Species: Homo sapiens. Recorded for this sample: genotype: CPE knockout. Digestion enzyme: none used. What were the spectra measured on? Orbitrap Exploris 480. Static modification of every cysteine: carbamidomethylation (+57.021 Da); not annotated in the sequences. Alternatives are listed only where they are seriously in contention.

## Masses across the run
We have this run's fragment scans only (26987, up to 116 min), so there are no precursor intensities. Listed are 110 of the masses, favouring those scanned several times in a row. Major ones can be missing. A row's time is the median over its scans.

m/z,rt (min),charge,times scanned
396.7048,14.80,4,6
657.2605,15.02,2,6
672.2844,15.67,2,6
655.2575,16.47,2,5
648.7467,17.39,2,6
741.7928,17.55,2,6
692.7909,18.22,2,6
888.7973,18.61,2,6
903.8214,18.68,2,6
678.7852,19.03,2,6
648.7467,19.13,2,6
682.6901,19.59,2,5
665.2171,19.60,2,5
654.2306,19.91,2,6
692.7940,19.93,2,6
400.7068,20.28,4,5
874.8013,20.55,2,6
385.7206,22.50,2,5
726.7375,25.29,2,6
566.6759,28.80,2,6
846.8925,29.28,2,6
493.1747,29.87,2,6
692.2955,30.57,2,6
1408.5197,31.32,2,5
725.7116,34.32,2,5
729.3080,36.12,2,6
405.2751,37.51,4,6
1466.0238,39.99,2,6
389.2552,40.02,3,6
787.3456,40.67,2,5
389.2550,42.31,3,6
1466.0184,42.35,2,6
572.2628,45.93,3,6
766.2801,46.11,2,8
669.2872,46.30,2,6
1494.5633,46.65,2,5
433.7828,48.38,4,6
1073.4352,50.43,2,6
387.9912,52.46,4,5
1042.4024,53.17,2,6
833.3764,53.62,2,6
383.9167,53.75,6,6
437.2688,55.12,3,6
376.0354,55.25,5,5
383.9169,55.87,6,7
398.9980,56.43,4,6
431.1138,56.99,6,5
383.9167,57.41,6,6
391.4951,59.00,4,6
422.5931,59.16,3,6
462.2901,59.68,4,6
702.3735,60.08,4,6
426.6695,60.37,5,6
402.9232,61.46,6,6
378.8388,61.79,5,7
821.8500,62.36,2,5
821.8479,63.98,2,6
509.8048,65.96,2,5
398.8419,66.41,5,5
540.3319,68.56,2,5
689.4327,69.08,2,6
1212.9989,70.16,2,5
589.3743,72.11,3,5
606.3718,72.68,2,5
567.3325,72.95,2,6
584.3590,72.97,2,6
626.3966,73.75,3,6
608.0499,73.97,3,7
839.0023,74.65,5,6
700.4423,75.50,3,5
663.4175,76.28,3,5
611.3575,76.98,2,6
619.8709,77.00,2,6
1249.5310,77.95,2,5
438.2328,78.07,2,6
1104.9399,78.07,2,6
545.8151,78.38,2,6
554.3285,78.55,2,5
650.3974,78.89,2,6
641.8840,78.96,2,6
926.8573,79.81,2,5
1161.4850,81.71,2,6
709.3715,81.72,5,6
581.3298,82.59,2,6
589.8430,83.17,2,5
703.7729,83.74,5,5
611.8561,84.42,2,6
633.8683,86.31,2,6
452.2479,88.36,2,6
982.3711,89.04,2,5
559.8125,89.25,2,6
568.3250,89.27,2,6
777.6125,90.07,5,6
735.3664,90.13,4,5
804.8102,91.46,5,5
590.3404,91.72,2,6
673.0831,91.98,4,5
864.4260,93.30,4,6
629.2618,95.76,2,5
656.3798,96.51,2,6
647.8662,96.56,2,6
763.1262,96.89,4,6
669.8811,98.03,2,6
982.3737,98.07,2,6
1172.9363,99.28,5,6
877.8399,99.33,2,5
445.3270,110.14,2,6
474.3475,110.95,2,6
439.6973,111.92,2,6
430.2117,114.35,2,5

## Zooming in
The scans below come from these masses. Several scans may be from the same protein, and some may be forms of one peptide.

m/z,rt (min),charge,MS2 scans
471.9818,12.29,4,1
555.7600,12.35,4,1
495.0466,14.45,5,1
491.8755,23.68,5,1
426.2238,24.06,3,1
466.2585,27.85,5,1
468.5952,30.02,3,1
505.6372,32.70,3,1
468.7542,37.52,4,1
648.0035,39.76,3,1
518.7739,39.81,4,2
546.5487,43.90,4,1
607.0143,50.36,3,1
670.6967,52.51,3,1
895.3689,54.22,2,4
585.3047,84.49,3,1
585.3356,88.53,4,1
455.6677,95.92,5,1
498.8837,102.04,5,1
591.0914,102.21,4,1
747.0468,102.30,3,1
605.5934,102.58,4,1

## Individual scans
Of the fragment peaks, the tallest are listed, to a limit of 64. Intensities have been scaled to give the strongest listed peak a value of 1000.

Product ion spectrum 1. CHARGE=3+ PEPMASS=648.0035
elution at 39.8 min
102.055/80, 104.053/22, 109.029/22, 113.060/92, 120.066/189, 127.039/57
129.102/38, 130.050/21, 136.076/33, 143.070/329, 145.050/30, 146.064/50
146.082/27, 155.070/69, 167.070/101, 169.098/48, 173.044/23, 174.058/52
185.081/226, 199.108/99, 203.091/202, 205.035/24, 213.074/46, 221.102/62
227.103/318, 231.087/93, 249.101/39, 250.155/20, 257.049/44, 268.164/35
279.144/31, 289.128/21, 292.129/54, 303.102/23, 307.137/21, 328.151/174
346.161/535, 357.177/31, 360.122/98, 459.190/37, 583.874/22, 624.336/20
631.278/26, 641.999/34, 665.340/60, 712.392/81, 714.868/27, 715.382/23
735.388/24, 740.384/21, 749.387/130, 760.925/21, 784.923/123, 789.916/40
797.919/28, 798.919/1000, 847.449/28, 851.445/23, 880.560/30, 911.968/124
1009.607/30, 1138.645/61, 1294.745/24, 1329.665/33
Plausible peptides:
* [Acetyl]-MEGVEEKKKEVPAVPET, 0.99
What each peak is: 120.066: y1, 346.161: y3, 712.392: y7, 174.058: b1, 303.102: b2, 360.122: b3, 459.190: b4, 1329.665: b11, 665.340: b11 2+, 749.387: b13 2+, 798.919: b14 2+, 847.449: b15 2+, 911.968: b16 2+, 102.055: y1-H2O, 328.151: y3-H2O, 740.384: b13-H2O 2+, 789.916: b14-H2O 2+, 146.064: a1, 641.999: p-H2O 3+, 169.098: int(PA), 199.108: int(PE-CO), 227.103: int(PE), 268.164: int(VPA), 104.053: imm(M)

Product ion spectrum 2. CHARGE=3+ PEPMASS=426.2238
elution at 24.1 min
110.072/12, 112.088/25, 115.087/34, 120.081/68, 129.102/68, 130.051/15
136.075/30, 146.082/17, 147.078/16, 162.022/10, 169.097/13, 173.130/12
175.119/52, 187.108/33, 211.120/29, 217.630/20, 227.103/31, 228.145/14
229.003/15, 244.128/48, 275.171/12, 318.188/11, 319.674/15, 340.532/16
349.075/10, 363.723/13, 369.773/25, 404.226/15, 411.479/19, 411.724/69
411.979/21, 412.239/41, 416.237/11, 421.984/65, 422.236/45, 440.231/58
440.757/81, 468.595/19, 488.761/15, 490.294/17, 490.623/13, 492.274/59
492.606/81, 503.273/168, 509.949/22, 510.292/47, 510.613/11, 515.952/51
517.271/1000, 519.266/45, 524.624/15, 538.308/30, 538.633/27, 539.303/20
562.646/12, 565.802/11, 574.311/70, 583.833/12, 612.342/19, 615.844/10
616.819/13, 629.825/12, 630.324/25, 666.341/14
Plausible peptides:
* ARAYGFRGPGPQ, 0.99
What each peak is: 147.078: y1, 244.128: y2, 228.145: b2, 519.266: b5, 666.341: b6, 411.724: b7 2+, 440.231: b8 2+, 488.761: b9 2+, 517.271: b10 2+, 565.802: b11 2+, 130.051: y1-NH3, 227.103: y2-NH3, 211.120: b2-NH3, 112.088: imm(R-NH3), 120.081: imm(F), 136.075: imm(Y)

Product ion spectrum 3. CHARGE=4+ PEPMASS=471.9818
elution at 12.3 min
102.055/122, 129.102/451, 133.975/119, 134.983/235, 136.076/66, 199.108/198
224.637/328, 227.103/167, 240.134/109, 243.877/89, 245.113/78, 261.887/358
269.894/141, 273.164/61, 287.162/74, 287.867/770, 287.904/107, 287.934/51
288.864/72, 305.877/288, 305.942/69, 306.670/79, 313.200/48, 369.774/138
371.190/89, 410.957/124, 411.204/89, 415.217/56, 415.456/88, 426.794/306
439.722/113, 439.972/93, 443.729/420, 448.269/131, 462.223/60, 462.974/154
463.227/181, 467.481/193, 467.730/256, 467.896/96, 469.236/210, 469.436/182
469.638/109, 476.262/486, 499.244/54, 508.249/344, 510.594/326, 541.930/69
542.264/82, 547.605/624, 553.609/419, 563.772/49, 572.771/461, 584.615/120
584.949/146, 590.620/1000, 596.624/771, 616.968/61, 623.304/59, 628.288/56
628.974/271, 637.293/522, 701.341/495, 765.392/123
Plausible peptides:
* PEEKKEEEGSANRRPE, 0.99
What each peak is: 245.113: y2, 415.217: y7 2+, 443.729: y8 2+, 508.249: y9 2+, 572.771: y10 2+, 637.293: y11 2+, 701.341: y12 2+, 467.896: y12 3+, 765.392: y13 2+, 510.594: y13 3+, 553.609: y14 3+, 415.456: y14 4+, 596.624: y15 3+, 227.103: b2, 306.670: b5 2+, 371.190: b6 2+, 547.605: b14 3+, 499.244: y9-H2O 2+, 563.772: y10-H2O 2+, 628.288: y11-H2O 2+, 199.108: a2, 467.481: p-H2O 4+, 467.730: p-NH3 4+, 628.974: p 3+, 102.055: imm(E)

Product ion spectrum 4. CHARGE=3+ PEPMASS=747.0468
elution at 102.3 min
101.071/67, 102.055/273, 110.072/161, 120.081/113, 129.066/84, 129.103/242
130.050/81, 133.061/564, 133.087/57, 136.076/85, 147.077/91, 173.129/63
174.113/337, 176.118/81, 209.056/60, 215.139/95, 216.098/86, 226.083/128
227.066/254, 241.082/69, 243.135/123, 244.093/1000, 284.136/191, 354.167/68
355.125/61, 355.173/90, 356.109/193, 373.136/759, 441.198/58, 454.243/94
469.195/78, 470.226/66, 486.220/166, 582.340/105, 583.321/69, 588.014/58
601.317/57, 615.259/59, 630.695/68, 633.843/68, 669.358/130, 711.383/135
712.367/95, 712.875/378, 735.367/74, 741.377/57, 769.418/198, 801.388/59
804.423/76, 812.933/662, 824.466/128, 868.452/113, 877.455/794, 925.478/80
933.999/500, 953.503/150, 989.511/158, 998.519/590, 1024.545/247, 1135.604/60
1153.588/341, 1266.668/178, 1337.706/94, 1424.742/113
Plausible peptides:
* DQELESLSAIEAELEKVAHQ, 0.99
What each peak is: 147.077: y1, 284.136: y2, 355.173: y3, 454.243: y4, 582.340: y5, 711.383: y6, 824.466: y7, 953.503: y8, 1024.545: y9, 1153.588: y10, 1266.668: y11, 633.843: y11 2+, 1337.706: y12, 669.358: y12 2+, 1424.742: y13, 712.875: y13 2+, 769.418: y14 2+, 812.933: y15 2+, 877.455: y16 2+, 933.999: y17 2+, 998.519: y18 2+, 244.093: b2, 373.136: b3, 486.220: b4, 615.259: b5, 129.066: y1-H2O, 130.050: y1-NH3, 804.423: y15-NH3 2+, 868.452: y16-H2O 2+, 925.478: y17-NH3 2+, 989.511: y18-H2O 2+, 226.083: b2-H2O, 227.066: b2-NH3, 355.125: b3-H2O, 356.109: b3-NH3, 469.195: b4-NH3, 216.098: a2, 215.139: int(EL-CO), 243.135: int(EL), 101.071: imm(Q), 102.055: imm(E), 110.072: imm(H)

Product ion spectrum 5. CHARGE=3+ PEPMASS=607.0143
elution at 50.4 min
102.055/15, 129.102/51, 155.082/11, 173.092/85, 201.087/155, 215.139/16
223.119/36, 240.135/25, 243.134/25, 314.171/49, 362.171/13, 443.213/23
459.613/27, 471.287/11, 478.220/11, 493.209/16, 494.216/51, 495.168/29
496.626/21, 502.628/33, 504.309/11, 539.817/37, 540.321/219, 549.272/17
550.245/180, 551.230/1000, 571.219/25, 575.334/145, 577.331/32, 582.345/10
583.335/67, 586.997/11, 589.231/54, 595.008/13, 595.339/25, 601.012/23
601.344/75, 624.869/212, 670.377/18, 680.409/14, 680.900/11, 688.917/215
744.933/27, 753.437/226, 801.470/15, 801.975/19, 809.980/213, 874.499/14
Plausible peptides:
* AELEKVAHQLQALRRG, 0.99
What each peak is: 471.287: y8 2+, 539.817: y9 2+, 575.334: y10 2+, 624.869: y11 2+, 688.917: y12 2+, 753.437: y13 2+, 502.628: y13 3+, 809.980: y14 2+, 540.321: y14 3+, 874.499: y15 2+, 583.335: y15 3+, 201.087: b2, 314.171: b3, 443.213: b4, 670.377: b6, 680.409: y12-NH3 2+, 801.470: y14-NH3 2+, 173.092: a2, 601.012: p-H2O 3+, 601.344: p-NH3 3+, 215.139: int(EL-CO), 243.134: int(EL), 102.055: imm(E), 801.975: y14-NH3 2+ M+1

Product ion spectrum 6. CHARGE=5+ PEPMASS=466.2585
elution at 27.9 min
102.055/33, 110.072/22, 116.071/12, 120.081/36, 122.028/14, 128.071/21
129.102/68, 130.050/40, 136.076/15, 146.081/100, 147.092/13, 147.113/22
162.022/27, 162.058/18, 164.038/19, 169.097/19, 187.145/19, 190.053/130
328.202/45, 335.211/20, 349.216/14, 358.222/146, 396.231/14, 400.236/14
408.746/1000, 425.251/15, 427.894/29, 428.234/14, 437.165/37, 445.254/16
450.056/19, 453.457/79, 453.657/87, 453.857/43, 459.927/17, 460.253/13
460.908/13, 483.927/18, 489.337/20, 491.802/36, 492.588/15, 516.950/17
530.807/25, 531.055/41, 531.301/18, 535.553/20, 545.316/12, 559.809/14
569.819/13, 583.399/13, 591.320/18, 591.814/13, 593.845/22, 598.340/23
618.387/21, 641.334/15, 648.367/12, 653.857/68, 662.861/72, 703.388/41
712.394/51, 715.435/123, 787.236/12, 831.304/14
Plausible peptides:
* [Acetyl]-M[Oxidation]EGVEEKKKEVPAVPETLKK, 0.90
What each peak is: 147.113: y1, 489.337: y4, 618.387: y5, 715.435: y6, 358.222: y6 2+, 491.802: y9 2+, 328.202: y9 3+, 190.053: b1, 129.102: y1-H2O, 349.216: y6-H2O 2+, 162.058: a1, 453.457: p-CH4SO 5+, 102.055: imm(E), 453.657: p-CH4SO 5+ M+1, 453.857: p-CH4SO 5+ M+2

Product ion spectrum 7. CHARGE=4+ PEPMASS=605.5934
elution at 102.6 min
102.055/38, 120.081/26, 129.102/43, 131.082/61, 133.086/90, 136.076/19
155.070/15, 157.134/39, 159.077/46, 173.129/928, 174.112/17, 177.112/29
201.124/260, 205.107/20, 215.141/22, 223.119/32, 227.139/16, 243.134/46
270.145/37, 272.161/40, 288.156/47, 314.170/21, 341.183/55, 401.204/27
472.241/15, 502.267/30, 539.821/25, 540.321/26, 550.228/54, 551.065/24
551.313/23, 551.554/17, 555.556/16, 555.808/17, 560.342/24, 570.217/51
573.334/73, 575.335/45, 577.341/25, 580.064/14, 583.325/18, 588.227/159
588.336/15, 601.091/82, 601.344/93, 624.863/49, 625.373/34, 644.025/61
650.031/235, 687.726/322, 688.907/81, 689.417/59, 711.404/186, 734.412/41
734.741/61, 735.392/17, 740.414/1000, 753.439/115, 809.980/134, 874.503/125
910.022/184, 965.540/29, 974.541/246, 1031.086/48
Relative to scan 5, this peptide measures about 600.32 Da heavier. The peaks in common include scan 5's y9 2+, y10 2+, y11 2+, y13 2+, y14 2+, y14 3+ and y15 2+.
Plausible peptides:
* SLSAIEAELEKVAHQLQALRRG, 0.99
What each peak is: 539.821: y9 2+, 575.335: y10 2+, 624.863: y11 2+, 753.439: y13 2+, 809.980: y14 2+, 540.321: y14 3+, 874.503: y15 2+, 910.022: y16 2+, 974.541: y17 2+, 650.031: y17 3+, 1031.086: y18 2+, 687.726: y18 3+, 711.404: y19 3+, 740.414: y20 3+, 201.124: b2, 288.156: b3, 965.540: y17-H2O 2+, 270.145: b3-H2O, 341.183: b4-H2O, 173.129: a2, 601.091: p-H2O 4+, 131.082: int(SA-CO), 159.077: int(SA), 215.141: int(IE-CO), 243.134: int(IE), 272.161: int(LSA), 314.170: int(AIE), 401.204: int(SAIE), 102.055: imm(E), 601.344: p-H2O 4+ M+1

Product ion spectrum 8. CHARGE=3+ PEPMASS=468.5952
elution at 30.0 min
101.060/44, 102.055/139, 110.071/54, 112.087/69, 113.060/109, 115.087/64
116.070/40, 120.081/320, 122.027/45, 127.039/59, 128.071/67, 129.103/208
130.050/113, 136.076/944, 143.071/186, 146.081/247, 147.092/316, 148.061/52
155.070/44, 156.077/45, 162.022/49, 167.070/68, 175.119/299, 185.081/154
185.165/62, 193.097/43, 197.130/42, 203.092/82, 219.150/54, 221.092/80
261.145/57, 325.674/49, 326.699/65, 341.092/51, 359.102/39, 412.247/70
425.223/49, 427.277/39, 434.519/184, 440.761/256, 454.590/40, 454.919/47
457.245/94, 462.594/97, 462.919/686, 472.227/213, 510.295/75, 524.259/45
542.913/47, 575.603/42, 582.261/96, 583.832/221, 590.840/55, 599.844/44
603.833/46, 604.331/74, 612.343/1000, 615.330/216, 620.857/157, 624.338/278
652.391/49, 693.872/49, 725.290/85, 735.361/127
Plausible peptides:
* YGFRGPGPQLRR, 0.99
What each peak is: 175.119: y1, 412.247: y7 2+, 440.761: y8 2+, 620.857: y11 2+, 221.092: b2, 524.259: b4, 735.361: b7, 615.330: b11 2+, 427.277: y3-NH3, 652.391: y5-NH3, 326.699: y5-NH3 2+, 510.295: y9-NH3 2+, 583.832: y10-NH3 2+, 612.343: y11-NH3 2+, 472.227: b9-NH3 2+, 193.097: a2, 462.594: p-H2O 3+, 462.919: p-NH3 3+, 112.087: imm(R-NH3), 120.081: imm(F), 136.076: imm(Y)

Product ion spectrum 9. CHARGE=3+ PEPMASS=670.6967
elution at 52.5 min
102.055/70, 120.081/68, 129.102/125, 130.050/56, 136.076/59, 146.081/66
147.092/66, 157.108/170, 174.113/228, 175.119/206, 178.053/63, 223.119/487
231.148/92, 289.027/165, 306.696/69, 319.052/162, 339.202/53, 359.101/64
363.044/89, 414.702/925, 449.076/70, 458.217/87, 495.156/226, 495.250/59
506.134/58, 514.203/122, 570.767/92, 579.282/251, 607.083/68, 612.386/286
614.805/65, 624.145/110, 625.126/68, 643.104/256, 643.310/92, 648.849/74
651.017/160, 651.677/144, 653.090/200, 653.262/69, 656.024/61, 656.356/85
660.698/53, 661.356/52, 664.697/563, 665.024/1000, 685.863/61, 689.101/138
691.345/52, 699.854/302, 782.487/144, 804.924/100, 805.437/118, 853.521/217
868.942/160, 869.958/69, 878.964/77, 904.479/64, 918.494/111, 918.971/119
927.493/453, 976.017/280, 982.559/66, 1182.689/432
Plausible peptides:
* RPSSREDSLEAGLPLQVR, 0.99
What each peak is: 175.119: y1, 612.386: y5, 306.696: y5 2+, 782.487: y7, 853.521: y8, 982.559: y9, 1182.689: y11, 878.964: y16 2+, 927.493: y17 2+, 414.702: b7 2+, 458.217: b8 2+, 579.282: b10 2+, 614.805: b11 2+, 643.310: b12 2+, 699.854: b13 2+, 804.924: b15 2+, 868.942: b16 2+, 918.494: b17 2+, 157.108: y1-H2O, 869.958: y16-H2O 2+, 918.971: y17-NH3 2+, 570.767: b10-NH3 2+, 691.345: b13-NH3 2+, 664.697: p-H2O 3+, 665.024: p-NH3 3+, 339.202: int(PLQ), 102.055: imm(E)

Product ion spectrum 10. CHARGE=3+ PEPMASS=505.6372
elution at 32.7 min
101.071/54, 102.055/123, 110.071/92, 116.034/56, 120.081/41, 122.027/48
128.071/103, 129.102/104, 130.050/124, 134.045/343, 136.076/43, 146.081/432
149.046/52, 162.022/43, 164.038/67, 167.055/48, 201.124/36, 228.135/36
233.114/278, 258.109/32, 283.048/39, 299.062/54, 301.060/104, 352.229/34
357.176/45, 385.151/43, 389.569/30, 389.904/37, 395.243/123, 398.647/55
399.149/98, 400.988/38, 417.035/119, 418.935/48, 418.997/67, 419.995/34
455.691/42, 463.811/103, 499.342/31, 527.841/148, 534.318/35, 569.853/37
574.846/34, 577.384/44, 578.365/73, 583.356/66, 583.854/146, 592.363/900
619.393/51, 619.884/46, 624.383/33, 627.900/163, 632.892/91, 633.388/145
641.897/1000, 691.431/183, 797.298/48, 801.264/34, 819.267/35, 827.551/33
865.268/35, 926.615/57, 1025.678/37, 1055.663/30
Plausible peptides:
* TRKIKTVVQEVVD, 0.99
What each peak is: 134.045: y1, 233.114: y2, 827.551: b7, 926.615: b8, 463.811: b8 2+, 527.841: b9 2+, 592.363: b10 2+, 641.897: b11 2+, 691.431: b12 2+, 116.034: y1-H2O, 583.356: b10-H2O 2+, 583.854: b10-NH3 2+, 632.892: b11-H2O 2+, 633.388: b11-NH3 2+, 201.124: int(TV), 228.135: int(VQ), 258.109: int(QE), 357.176: int(VQE), 101.071: imm(Q), 102.055: imm(E)

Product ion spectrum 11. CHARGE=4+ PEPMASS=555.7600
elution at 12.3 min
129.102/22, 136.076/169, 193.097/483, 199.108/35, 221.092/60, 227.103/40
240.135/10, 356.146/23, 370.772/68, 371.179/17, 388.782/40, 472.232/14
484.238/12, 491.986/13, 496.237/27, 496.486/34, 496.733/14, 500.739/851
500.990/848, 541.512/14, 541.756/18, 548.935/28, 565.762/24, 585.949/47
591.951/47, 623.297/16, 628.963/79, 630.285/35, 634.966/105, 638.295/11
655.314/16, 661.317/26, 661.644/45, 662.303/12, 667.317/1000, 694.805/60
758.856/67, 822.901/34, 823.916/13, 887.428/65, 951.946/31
Plausible peptides:
* GYPEEKKEEEGSANRRPED, 0.90
What each peak is: 565.762: y10 2+, 630.285: y11 2+, 694.805: y12 2+, 758.856: y13 2+, 822.901: y14 2+, 548.935: y14 3+, 887.428: y15 2+, 591.951: y15 3+, 951.946: y16 2+, 634.966: y16 3+, 667.317: y17 3+, 500.739: y17 4+, 221.092: b2, 655.314: y5-NH3, 472.232: b8-H2O 2+, 193.097: a2, 199.108: int(PE-CO), 227.103: int(PE), 356.146: int(PEE), 484.238: int(PEEK), 136.076: imm(Y), 500.990: y17 4+ M+1

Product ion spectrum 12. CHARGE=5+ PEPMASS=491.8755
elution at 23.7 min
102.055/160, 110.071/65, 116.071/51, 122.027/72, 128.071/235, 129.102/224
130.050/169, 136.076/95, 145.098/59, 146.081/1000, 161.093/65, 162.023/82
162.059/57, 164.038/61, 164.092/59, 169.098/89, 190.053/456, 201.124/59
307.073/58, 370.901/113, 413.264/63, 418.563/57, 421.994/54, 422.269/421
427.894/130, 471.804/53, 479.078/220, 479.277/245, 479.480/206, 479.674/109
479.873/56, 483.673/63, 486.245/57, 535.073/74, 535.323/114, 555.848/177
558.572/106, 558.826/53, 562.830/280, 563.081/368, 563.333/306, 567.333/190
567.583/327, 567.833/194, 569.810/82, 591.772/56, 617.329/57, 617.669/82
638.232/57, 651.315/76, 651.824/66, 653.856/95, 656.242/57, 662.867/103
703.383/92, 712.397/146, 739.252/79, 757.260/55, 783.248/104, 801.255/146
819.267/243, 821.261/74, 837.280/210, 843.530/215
Compared with scan 6, the neutral mass is about 128.08 Da heavier. The peaks in common include scan 6's b1. Moved by the same mass, divided by the ion's charge: scan 6's y6 to 843.530 (y7 here), y6 2+ to 422.269 (y7 2+ here), y9 2+ to 555.848 (y10 2+ here), y9 3+ to 370.901 (y10 3+ here).
Plausible peptides:
* [Acetyl]-M[Oxidation]EGVEEKKKEVPAVPETLKKK, 0.60
What each peak is: 843.530: y7, 422.269: y7 2+, 471.804: y8 2+, 555.848: y10 2+, 370.901: y10 3+, 190.053: b1, 129.102: y1-H2O, 413.264: y7-H2O 2+, 162.059: a1, 479.078: p-CH4SO 5+, 102.055: imm(E), 479.277: p-CH4SO 5+ M+1, 479.480: p-CH4SO 5+ M+2

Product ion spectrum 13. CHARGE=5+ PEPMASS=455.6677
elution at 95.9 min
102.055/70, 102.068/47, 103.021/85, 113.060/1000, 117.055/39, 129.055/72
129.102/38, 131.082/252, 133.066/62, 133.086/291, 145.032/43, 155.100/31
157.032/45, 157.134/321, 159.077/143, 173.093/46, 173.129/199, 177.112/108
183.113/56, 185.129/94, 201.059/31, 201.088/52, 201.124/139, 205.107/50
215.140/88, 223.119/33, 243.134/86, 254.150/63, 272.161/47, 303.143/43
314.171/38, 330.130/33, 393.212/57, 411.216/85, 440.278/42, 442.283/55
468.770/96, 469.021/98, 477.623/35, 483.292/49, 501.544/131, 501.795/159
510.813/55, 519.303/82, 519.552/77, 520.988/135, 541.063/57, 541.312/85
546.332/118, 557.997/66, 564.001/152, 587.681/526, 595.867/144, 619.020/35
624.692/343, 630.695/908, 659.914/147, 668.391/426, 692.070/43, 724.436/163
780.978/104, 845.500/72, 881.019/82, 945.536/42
Plausible peptides:
* LSAIEAELEKVAHQLQALRR-[Amidated], 0.99
What each peak is: 442.283: y7 2+, 510.813: y8 2+, 546.332: y9 2+, 595.867: y10 2+, 659.914: y11 2+, 440.278: y11 3+, 724.436: y12 2+, 483.292: y12 3+, 780.978: y13 2+, 520.988: y13 3+, 845.500: y14 2+, 564.001: y14 3+, 881.019: y15 2+, 587.681: y15 3+, 945.536: y16 2+, 630.695: y16 3+, 668.391: y17 3+, 692.070: y18 3+, 201.124: b2, 272.161: b3, 183.113: b2-H2O, 254.150: b3-H2O, 173.129: a2, 131.082: int(SA-CO), 157.134: int(AI-CO), 159.077: int(SA), 173.093: int(EA-CO), 185.129: int(AI), 201.088: int(EA), 215.140: int(IE-CO), 243.134: int(IE), 314.171: int(AIE), 330.130: int(EAE), 102.055: imm(E)

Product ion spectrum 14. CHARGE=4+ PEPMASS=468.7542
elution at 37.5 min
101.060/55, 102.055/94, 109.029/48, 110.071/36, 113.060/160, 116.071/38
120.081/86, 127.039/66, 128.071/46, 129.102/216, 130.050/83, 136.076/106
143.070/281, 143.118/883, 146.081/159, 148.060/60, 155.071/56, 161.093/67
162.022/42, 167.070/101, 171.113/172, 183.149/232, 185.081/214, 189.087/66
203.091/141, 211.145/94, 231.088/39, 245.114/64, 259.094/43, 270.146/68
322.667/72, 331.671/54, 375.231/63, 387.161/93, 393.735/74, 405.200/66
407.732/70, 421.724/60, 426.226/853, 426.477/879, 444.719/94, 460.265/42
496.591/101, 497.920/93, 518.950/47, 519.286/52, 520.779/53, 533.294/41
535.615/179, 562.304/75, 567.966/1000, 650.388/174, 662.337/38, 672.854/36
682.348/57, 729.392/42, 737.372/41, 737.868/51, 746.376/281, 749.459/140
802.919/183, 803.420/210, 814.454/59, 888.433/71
Plausible peptides:
* GLPLQVRGYPEEKKEE, 0.99
What each peak is: 148.060: y1, 405.200: y3, 533.294: y4, 662.337: y5, 331.671: y5 2+, 888.433: y7, 444.719: y7 2+, 682.348: y11 2+, 746.376: y12 2+, 497.920: y12 3+, 802.919: y13 2+, 535.615: y13 3+, 567.966: y14 3+, 426.226: y14 4+, 171.113: b2, 130.050: y1-H2O, 259.094: y2-H2O, 322.667: y5-H2O 2+, 737.372: y12-H2O 2+, 737.868: y12-NH3 2+, 143.118: a2, 102.055: imm(E), 136.076: imm(Y), 426.477: y14 4+ M+1, 803.420: y13 2+ M+1

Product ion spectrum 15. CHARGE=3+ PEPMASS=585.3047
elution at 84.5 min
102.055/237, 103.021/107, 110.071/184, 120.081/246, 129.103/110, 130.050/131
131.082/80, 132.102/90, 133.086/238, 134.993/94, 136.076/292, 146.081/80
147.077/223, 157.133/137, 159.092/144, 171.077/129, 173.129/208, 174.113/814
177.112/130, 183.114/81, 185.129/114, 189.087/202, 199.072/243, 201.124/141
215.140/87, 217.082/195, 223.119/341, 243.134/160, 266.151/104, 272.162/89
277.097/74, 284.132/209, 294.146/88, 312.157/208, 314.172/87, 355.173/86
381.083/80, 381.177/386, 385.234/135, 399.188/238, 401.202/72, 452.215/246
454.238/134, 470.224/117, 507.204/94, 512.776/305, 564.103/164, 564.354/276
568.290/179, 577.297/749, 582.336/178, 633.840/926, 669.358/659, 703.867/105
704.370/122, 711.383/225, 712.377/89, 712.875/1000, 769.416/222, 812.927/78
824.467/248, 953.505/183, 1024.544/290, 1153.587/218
Compared with scan 4, this peptide measures about 485.23 Da lighter. Shared peaks include scan 4's y8, y9, y10, y11 2+, y12 2+, y13 2+, y14 2+ and y15 2+.
Plausible peptides:
* ESLSAIEAELEKVAHQ, 0.99
What each peak is: 147.077: y1, 284.132: y2, 355.173: y3, 454.238: y4, 582.336: y5, 711.383: y6, 824.467: y7, 953.505: y8, 1024.544: y9, 512.776: y9 2+, 1153.587: y10, 577.297: y10 2+, 633.840: y11 2+, 669.358: y12 2+, 712.875: y13 2+, 769.416: y14 2+, 812.927: y15 2+, 217.082: b2, 130.050: y1-NH3, 568.290: y10-H2O 2+, 703.867: y13-H2O 2+, 199.072: b2-H2O, 312.157: b3-H2O, 399.188: b4-H2O, 470.224: b5-H2O, 102.055: a1, 189.087: a2, 157.133: int(AI-CO), 173.129: int(SL-CO), 183.114: int(SL-H2O), 185.129: int(AI), 201.124: int(SL), 215.140: int(IE-CO), 243.134: int(IE), 272.162: int(LSA), 314.172: int(AIE), 401.202: int(SAIE), 110.071: imm(H), 704.370: y13-H2O 2+ M+1

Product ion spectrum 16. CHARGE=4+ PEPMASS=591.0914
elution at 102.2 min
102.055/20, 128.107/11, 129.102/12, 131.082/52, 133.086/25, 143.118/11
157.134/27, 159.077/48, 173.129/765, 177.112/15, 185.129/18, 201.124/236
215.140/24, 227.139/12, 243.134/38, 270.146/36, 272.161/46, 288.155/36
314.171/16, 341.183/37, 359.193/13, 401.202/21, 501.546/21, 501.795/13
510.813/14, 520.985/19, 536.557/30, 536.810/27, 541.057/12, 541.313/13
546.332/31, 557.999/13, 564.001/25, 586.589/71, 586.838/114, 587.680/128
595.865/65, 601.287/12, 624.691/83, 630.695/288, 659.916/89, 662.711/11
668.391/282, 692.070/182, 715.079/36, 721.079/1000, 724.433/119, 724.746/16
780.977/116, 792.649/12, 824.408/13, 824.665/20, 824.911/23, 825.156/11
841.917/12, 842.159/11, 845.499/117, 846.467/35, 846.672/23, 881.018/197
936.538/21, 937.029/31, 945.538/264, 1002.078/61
Compared with scan 13, the neutral mass is about 87.03 Da heavier. Recurring here: scan 13's y14 2+, y14 3+, y15 2+, y15 3+, y16 2+, y16 3+, y17 3+ and y18 3+. Moved by the same mass: that scan's b2 to 288.155 (b3 here), b3 to 359.193 (b4 here).
Plausible peptides:
* SLSAIEAELEKVAHQLQALRR-[Amidated], 0.99
What each peak is: 510.813: y8 2+, 546.332: y9 2+, 595.865: y10 2+, 659.916: y11 2+, 724.433: y12 2+, 780.977: y13 2+, 520.985: y13 3+, 845.499: y14 2+, 564.001: y14 3+, 881.018: y15 2+, 587.680: y15 3+, 945.538: y16 2+, 630.695: y16 3+, 1002.078: y17 2+, 668.391: y17 3+, 692.070: y18 3+, 721.079: y19 3+, 201.124: b2, 288.155: b3, 359.193: b4, 936.538: y16-H2O 2+, 937.029: y16-NH3 2+, 270.146: b3-H2O, 341.183: b4-H2O, 173.129: a2, 586.589: p-H2O 4+, 586.838: p-NH3 4+, 131.082: int(SA-CO), 157.134: int(AI-CO), 159.077: int(SA), 185.129: int(AI), 215.140: int(IE-CO), 243.134: int(IE), 272.161: int(LSA), 314.171: int(AIE), 401.202: int(SAIE), 102.055: imm(E)

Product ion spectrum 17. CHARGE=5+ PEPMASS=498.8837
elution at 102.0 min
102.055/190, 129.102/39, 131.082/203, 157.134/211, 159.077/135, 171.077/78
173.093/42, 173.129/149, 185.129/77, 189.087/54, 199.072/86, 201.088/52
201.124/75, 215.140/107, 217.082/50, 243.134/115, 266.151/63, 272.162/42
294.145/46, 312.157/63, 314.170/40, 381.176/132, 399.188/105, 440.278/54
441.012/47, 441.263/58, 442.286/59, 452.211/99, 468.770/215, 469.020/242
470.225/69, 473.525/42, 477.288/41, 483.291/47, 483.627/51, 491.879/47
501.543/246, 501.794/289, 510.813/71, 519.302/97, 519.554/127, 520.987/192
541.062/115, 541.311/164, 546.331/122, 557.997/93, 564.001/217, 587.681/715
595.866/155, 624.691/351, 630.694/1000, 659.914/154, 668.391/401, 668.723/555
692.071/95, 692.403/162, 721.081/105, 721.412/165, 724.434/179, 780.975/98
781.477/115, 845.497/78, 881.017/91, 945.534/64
Against scan 16, the neutral mass is about 129.05 Da heavier. The peaks in common include that scan's y14 3+, y15 2+, y15 3+, y16 2+, y16 3+, y17 3+, y18 3+ and y19 3+.
Plausible peptides:
* ESLSAIEAELEKVAHQLQALRR-[Amidated], 0.99
What each peak is: 442.286: y7 2+, 510.813: y8 2+, 546.331: y9 2+, 595.866: y10 2+, 659.914: y11 2+, 440.278: y11 3+, 724.434: y12 2+, 483.291: y12 3+, 780.975: y13 2+, 520.987: y13 3+, 845.497: y14 2+, 564.001: y14 3+, 881.017: y15 2+, 587.681: y15 3+, 945.534: y16 2+, 630.694: y16 3+, 668.391: y17 3+, 692.071: y18 3+, 721.081: y19 3+, 217.082: b2, 199.072: b2-H2O, 312.157: b3-H2O, 399.188: b4-H2O, 470.225: b5-H2O, 102.055: a1, 189.087: a2, 131.082: int(SA-CO), 157.134: int(AI-CO), 159.077: int(SA), 173.093: int(EA-CO), 173.129: int(SL-CO), 185.129: int(AI), 201.088: int(EA), 201.124: int(SL), 215.140: int(IE-CO), 243.134: int(IE), 272.162: int(LSA), 314.170: int(AIE), 483.627: y12 3+ M+1, 668.723: y17 3+ M+1, 692.403: y18 3+ M+1, 721.412: y19 3+ M+1, 781.477: y13 2+ M+1

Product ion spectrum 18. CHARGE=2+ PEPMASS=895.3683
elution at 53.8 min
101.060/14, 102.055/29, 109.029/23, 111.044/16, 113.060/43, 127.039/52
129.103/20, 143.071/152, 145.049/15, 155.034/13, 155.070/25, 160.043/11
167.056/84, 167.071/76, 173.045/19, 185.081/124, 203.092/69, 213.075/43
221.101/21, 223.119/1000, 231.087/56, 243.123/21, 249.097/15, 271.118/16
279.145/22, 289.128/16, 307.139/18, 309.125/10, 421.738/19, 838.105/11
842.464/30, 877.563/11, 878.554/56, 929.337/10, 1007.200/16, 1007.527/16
Plausible peptides: unidentified

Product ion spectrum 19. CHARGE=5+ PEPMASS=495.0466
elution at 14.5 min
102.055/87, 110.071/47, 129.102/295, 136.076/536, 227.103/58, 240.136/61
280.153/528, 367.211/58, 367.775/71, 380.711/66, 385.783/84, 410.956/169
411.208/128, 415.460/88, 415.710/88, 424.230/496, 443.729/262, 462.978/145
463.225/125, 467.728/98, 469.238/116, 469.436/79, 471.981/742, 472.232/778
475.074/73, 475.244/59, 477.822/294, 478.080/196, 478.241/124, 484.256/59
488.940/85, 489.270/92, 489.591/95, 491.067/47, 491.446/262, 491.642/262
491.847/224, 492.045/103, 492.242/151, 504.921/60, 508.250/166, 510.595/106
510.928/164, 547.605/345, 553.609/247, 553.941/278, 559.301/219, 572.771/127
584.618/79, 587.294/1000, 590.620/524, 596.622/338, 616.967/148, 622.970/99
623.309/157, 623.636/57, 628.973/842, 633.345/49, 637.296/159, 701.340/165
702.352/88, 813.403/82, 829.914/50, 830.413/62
Compared with scan 3, this peptide measures about 586.30 Da heavier. Recurring here: scan 3's y8 2+, y9 2+, y10 2+, y11 2+, y12 2+, y13 3+, y14 3+ and y15 3+.
Plausible peptides:
* [Gln->pyro-Glu]-QVRGYPEEKKEEEGSANRRPE, 0.99
What each peak is: 443.729: y8 2+, 508.250: y9 2+, 572.771: y10 2+, 637.296: y11 2+, 701.340: y12 2+, 510.595: y13 3+, 829.914: y14 2+, 553.609: y14 3+, 596.622: y15 3+, 628.973: y16 3+, 367.211: b3, 424.230: b4, 587.294: b5, 227.103: y2-H2O, 559.301: a5, 491.446: p-H2O 5+, 491.642: p-NH3 5+, 102.055: imm(E), 136.076: imm(Y), 491.847: p-NH3 5+ M+1, 492.045: p-NH3 5+ M+2, 492.242: p-NH3 5+ M+3, 510.928: y13 3+ M+1, 553.941: y14 3+ M+1, 830.413: y14 2+ M+1

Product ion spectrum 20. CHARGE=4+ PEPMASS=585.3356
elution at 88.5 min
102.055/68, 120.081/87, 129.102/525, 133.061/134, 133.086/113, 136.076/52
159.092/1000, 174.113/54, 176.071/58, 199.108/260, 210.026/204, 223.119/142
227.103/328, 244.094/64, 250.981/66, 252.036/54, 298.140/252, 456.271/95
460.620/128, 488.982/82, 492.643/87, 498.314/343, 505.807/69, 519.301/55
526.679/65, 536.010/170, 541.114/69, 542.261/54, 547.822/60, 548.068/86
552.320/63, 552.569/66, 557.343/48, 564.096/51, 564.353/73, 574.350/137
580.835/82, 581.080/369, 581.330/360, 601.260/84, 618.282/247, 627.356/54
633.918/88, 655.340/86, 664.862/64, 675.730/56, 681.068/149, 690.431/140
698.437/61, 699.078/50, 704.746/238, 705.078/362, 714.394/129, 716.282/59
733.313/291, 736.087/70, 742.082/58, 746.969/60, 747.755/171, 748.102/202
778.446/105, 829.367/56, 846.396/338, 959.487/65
Plausible peptides:
* PEAPFLKKVIQKILDGGNKEN, 0.99
What each peak is: 133.061: y1, 618.282: y6, 733.313: y7, 846.396: y8, 959.487: y9, 664.862: y12 2+, 714.394: y13 2+, 778.446: y14 2+, 519.301: y14 3+, 681.068: y18 3+, 704.746: y19 3+, 747.755: y20 3+, 227.103: b2, 298.140: b3, 542.261: b5, 655.340: b6, 456.271: b8 2+, 505.807: b9 2+, 690.431: b12 2+, 460.620: b12 3+, 746.969: b13 2+, 498.314: b13 3+, 536.010: b14 3+, 574.350: b15 3+, 736.087: b20 3+, 244.094: y2-H2O, 601.260: y6-NH3, 716.282: y7-NH3, 829.367: y8-NH3, 199.108: a2, 627.356: a6, 580.835: p-H2O 4+, 581.080: p-NH3 4+, 102.055: imm(E), 120.081: imm(F), 581.330: p-NH3 4+ M+1, 705.078: y19 3+ M+1

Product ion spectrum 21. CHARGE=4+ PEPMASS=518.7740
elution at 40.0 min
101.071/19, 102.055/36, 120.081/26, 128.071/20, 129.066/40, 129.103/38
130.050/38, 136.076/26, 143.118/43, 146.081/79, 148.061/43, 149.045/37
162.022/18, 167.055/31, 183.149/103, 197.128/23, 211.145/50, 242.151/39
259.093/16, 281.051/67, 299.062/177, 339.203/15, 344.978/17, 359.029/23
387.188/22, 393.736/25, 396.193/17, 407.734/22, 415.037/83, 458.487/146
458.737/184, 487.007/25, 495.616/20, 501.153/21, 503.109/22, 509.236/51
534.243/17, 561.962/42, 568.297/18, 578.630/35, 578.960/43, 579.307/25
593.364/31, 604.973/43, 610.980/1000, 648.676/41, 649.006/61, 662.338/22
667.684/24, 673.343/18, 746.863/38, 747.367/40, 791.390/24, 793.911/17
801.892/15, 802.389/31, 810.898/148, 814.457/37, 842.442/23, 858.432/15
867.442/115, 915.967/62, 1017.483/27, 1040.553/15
Plausible peptides:
* AGLPLQVRGYPEEKKEEE, 0.99
What each peak is: 148.061: y1, 534.243: y4, 662.338: y5, 396.193: y6 2+, 1017.483: y8, 509.236: y8 2+, 746.863: y12 2+, 810.898: y13 2+, 867.442: y14 2+, 578.630: y14 3+, 915.967: y15 2+, 610.980: y15 3+, 458.487: y15 4+, 648.676: y16 3+, 667.684: y17 3+, 129.066: b2, 242.151: b3, 339.203: b4, 130.050: y1-H2O, 259.093: y2-H2O, 387.188: y6-H2O 2+, 801.892: y13-H2O 2+, 802.389: y13-NH3 2+, 858.432: y14-H2O 2+, 101.071: a2, 183.149: int(LP-CO), 211.145: int(LP), 102.055: imm(E), 136.076: imm(Y), 458.737: y15 4+ M+1, 578.960: y14 3+ M+1, 649.006: y16 3+ M+1, 747.367: y12 2+ M+1

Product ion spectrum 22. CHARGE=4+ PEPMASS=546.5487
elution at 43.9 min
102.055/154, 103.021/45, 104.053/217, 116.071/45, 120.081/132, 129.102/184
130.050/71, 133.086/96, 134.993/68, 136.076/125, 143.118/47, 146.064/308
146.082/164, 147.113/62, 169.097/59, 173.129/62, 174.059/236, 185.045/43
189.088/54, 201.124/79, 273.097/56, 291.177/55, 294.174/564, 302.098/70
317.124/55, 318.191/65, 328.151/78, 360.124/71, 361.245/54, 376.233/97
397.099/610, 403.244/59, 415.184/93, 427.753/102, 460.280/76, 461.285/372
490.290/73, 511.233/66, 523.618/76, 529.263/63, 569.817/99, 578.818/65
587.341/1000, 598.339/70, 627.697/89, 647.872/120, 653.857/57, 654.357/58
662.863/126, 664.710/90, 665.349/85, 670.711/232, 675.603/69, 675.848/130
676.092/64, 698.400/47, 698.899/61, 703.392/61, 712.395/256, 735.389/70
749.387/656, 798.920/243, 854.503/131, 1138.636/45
Compared with scan 1, this peptide measures about 241.18 Da heavier. Recurring here: scan 1's b1, b3, b13 2+ and b14 2+. Moved by the same mass: scan 1's y1 to 361.245 (y3 here), y3 to 587.341 (y5 here).
Plausible peptides:
* [Acetyl]-MEGVEEKKKEVPAVPETLK, 0.99
What each peak is: 147.113: y1, 361.245: y3, 490.290: y4, 587.341: y5, 294.174: y5 2+, 854.503: y8, 427.753: y8 2+, 627.697: y17 3+, 670.711: y18 3+, 174.059: b1, 360.124: b3, 749.387: b13 2+, 798.920: b14 2+, 129.102: y1-H2O, 146.064: a1, 169.097: int(PA), 328.151: int(PET), 415.184: int(EGVE), 102.055: imm(E), 104.053: imm(M)

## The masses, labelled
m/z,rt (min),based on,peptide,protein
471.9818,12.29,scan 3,PEEKKEEEGSANRRPE,CHGA
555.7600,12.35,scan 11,GYPEEKKEEEGSANRRPED,CHGA
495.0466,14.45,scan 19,[Gln->pyro-Glu]-QVRGYPEEKKEEEGSANRRPE,CHGA
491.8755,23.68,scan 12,[Acetyl]-M[Oxidation]EGVEEKKKEVPAVPETLKKK (uncertain),"RPL7, if the peptide is right"
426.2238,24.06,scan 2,ARAYGFRGPGPQ,CHGA
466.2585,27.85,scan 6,[Acetyl]-M[Oxidation]EGVEEKKKEVPAVPETLKK,RPL7
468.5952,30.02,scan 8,YGFRGPGPQLRR,CHGA
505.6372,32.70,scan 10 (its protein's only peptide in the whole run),TRKIKTVVQEVVD,KRT20 (or a close relative) (rests on one peptide)
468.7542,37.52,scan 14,GLPLQVRGYPEEKKEE,CHGA
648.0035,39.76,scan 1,[Acetyl]-MEGVEEKKKEVPAVPET,RPL7
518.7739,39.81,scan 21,AGLPLQVRGYPEEKKEEE,CHGA
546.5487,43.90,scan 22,[Acetyl]-MEGVEEKKKEVPAVPETLK,RPL7
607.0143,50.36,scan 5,AELEKVAHQLQALRRG,CHGA
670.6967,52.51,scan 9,RPSSREDSLEAGLPLQVR,CHGA
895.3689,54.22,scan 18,not assigned,-
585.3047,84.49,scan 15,ESLSAIEAELEKVAHQ,CHGA
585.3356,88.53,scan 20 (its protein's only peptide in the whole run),PEAPFLKKVIQKILDGGNKEN,CXCL5 (rests on one peptide)
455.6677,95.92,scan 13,LSAIEAELEKVAHQLQALRR-[Amidated],CHGA
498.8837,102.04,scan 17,ESLSAIEAELEKVAHQLQALRR-[Amidated],CHGA
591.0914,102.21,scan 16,SLSAIEAELEKVAHQLQALRR-[Amidated],CHGA
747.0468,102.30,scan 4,DQELESLSAIEAELEKVAHQ,CHGA
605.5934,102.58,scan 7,SLSAIEAELEKVAHQLQALRRG,CHGA

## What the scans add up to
- Scans 1, 6 and 22: 3 peptides of Large ribosomal subunit protein uL30 (RPL7, P18124). These scans cover residues 1-20 of its 248 residues. Scan 12 may belong here too.
- Scans 2, 3, 4, 5, 7, 8, 9, 11, 13, 14, 15, 16, 17, 19 and 21: 15 peptides of Chromogranin-A (CHGA, P10645). These scans cover residues 378-392 and 395-457 of its 457 residues.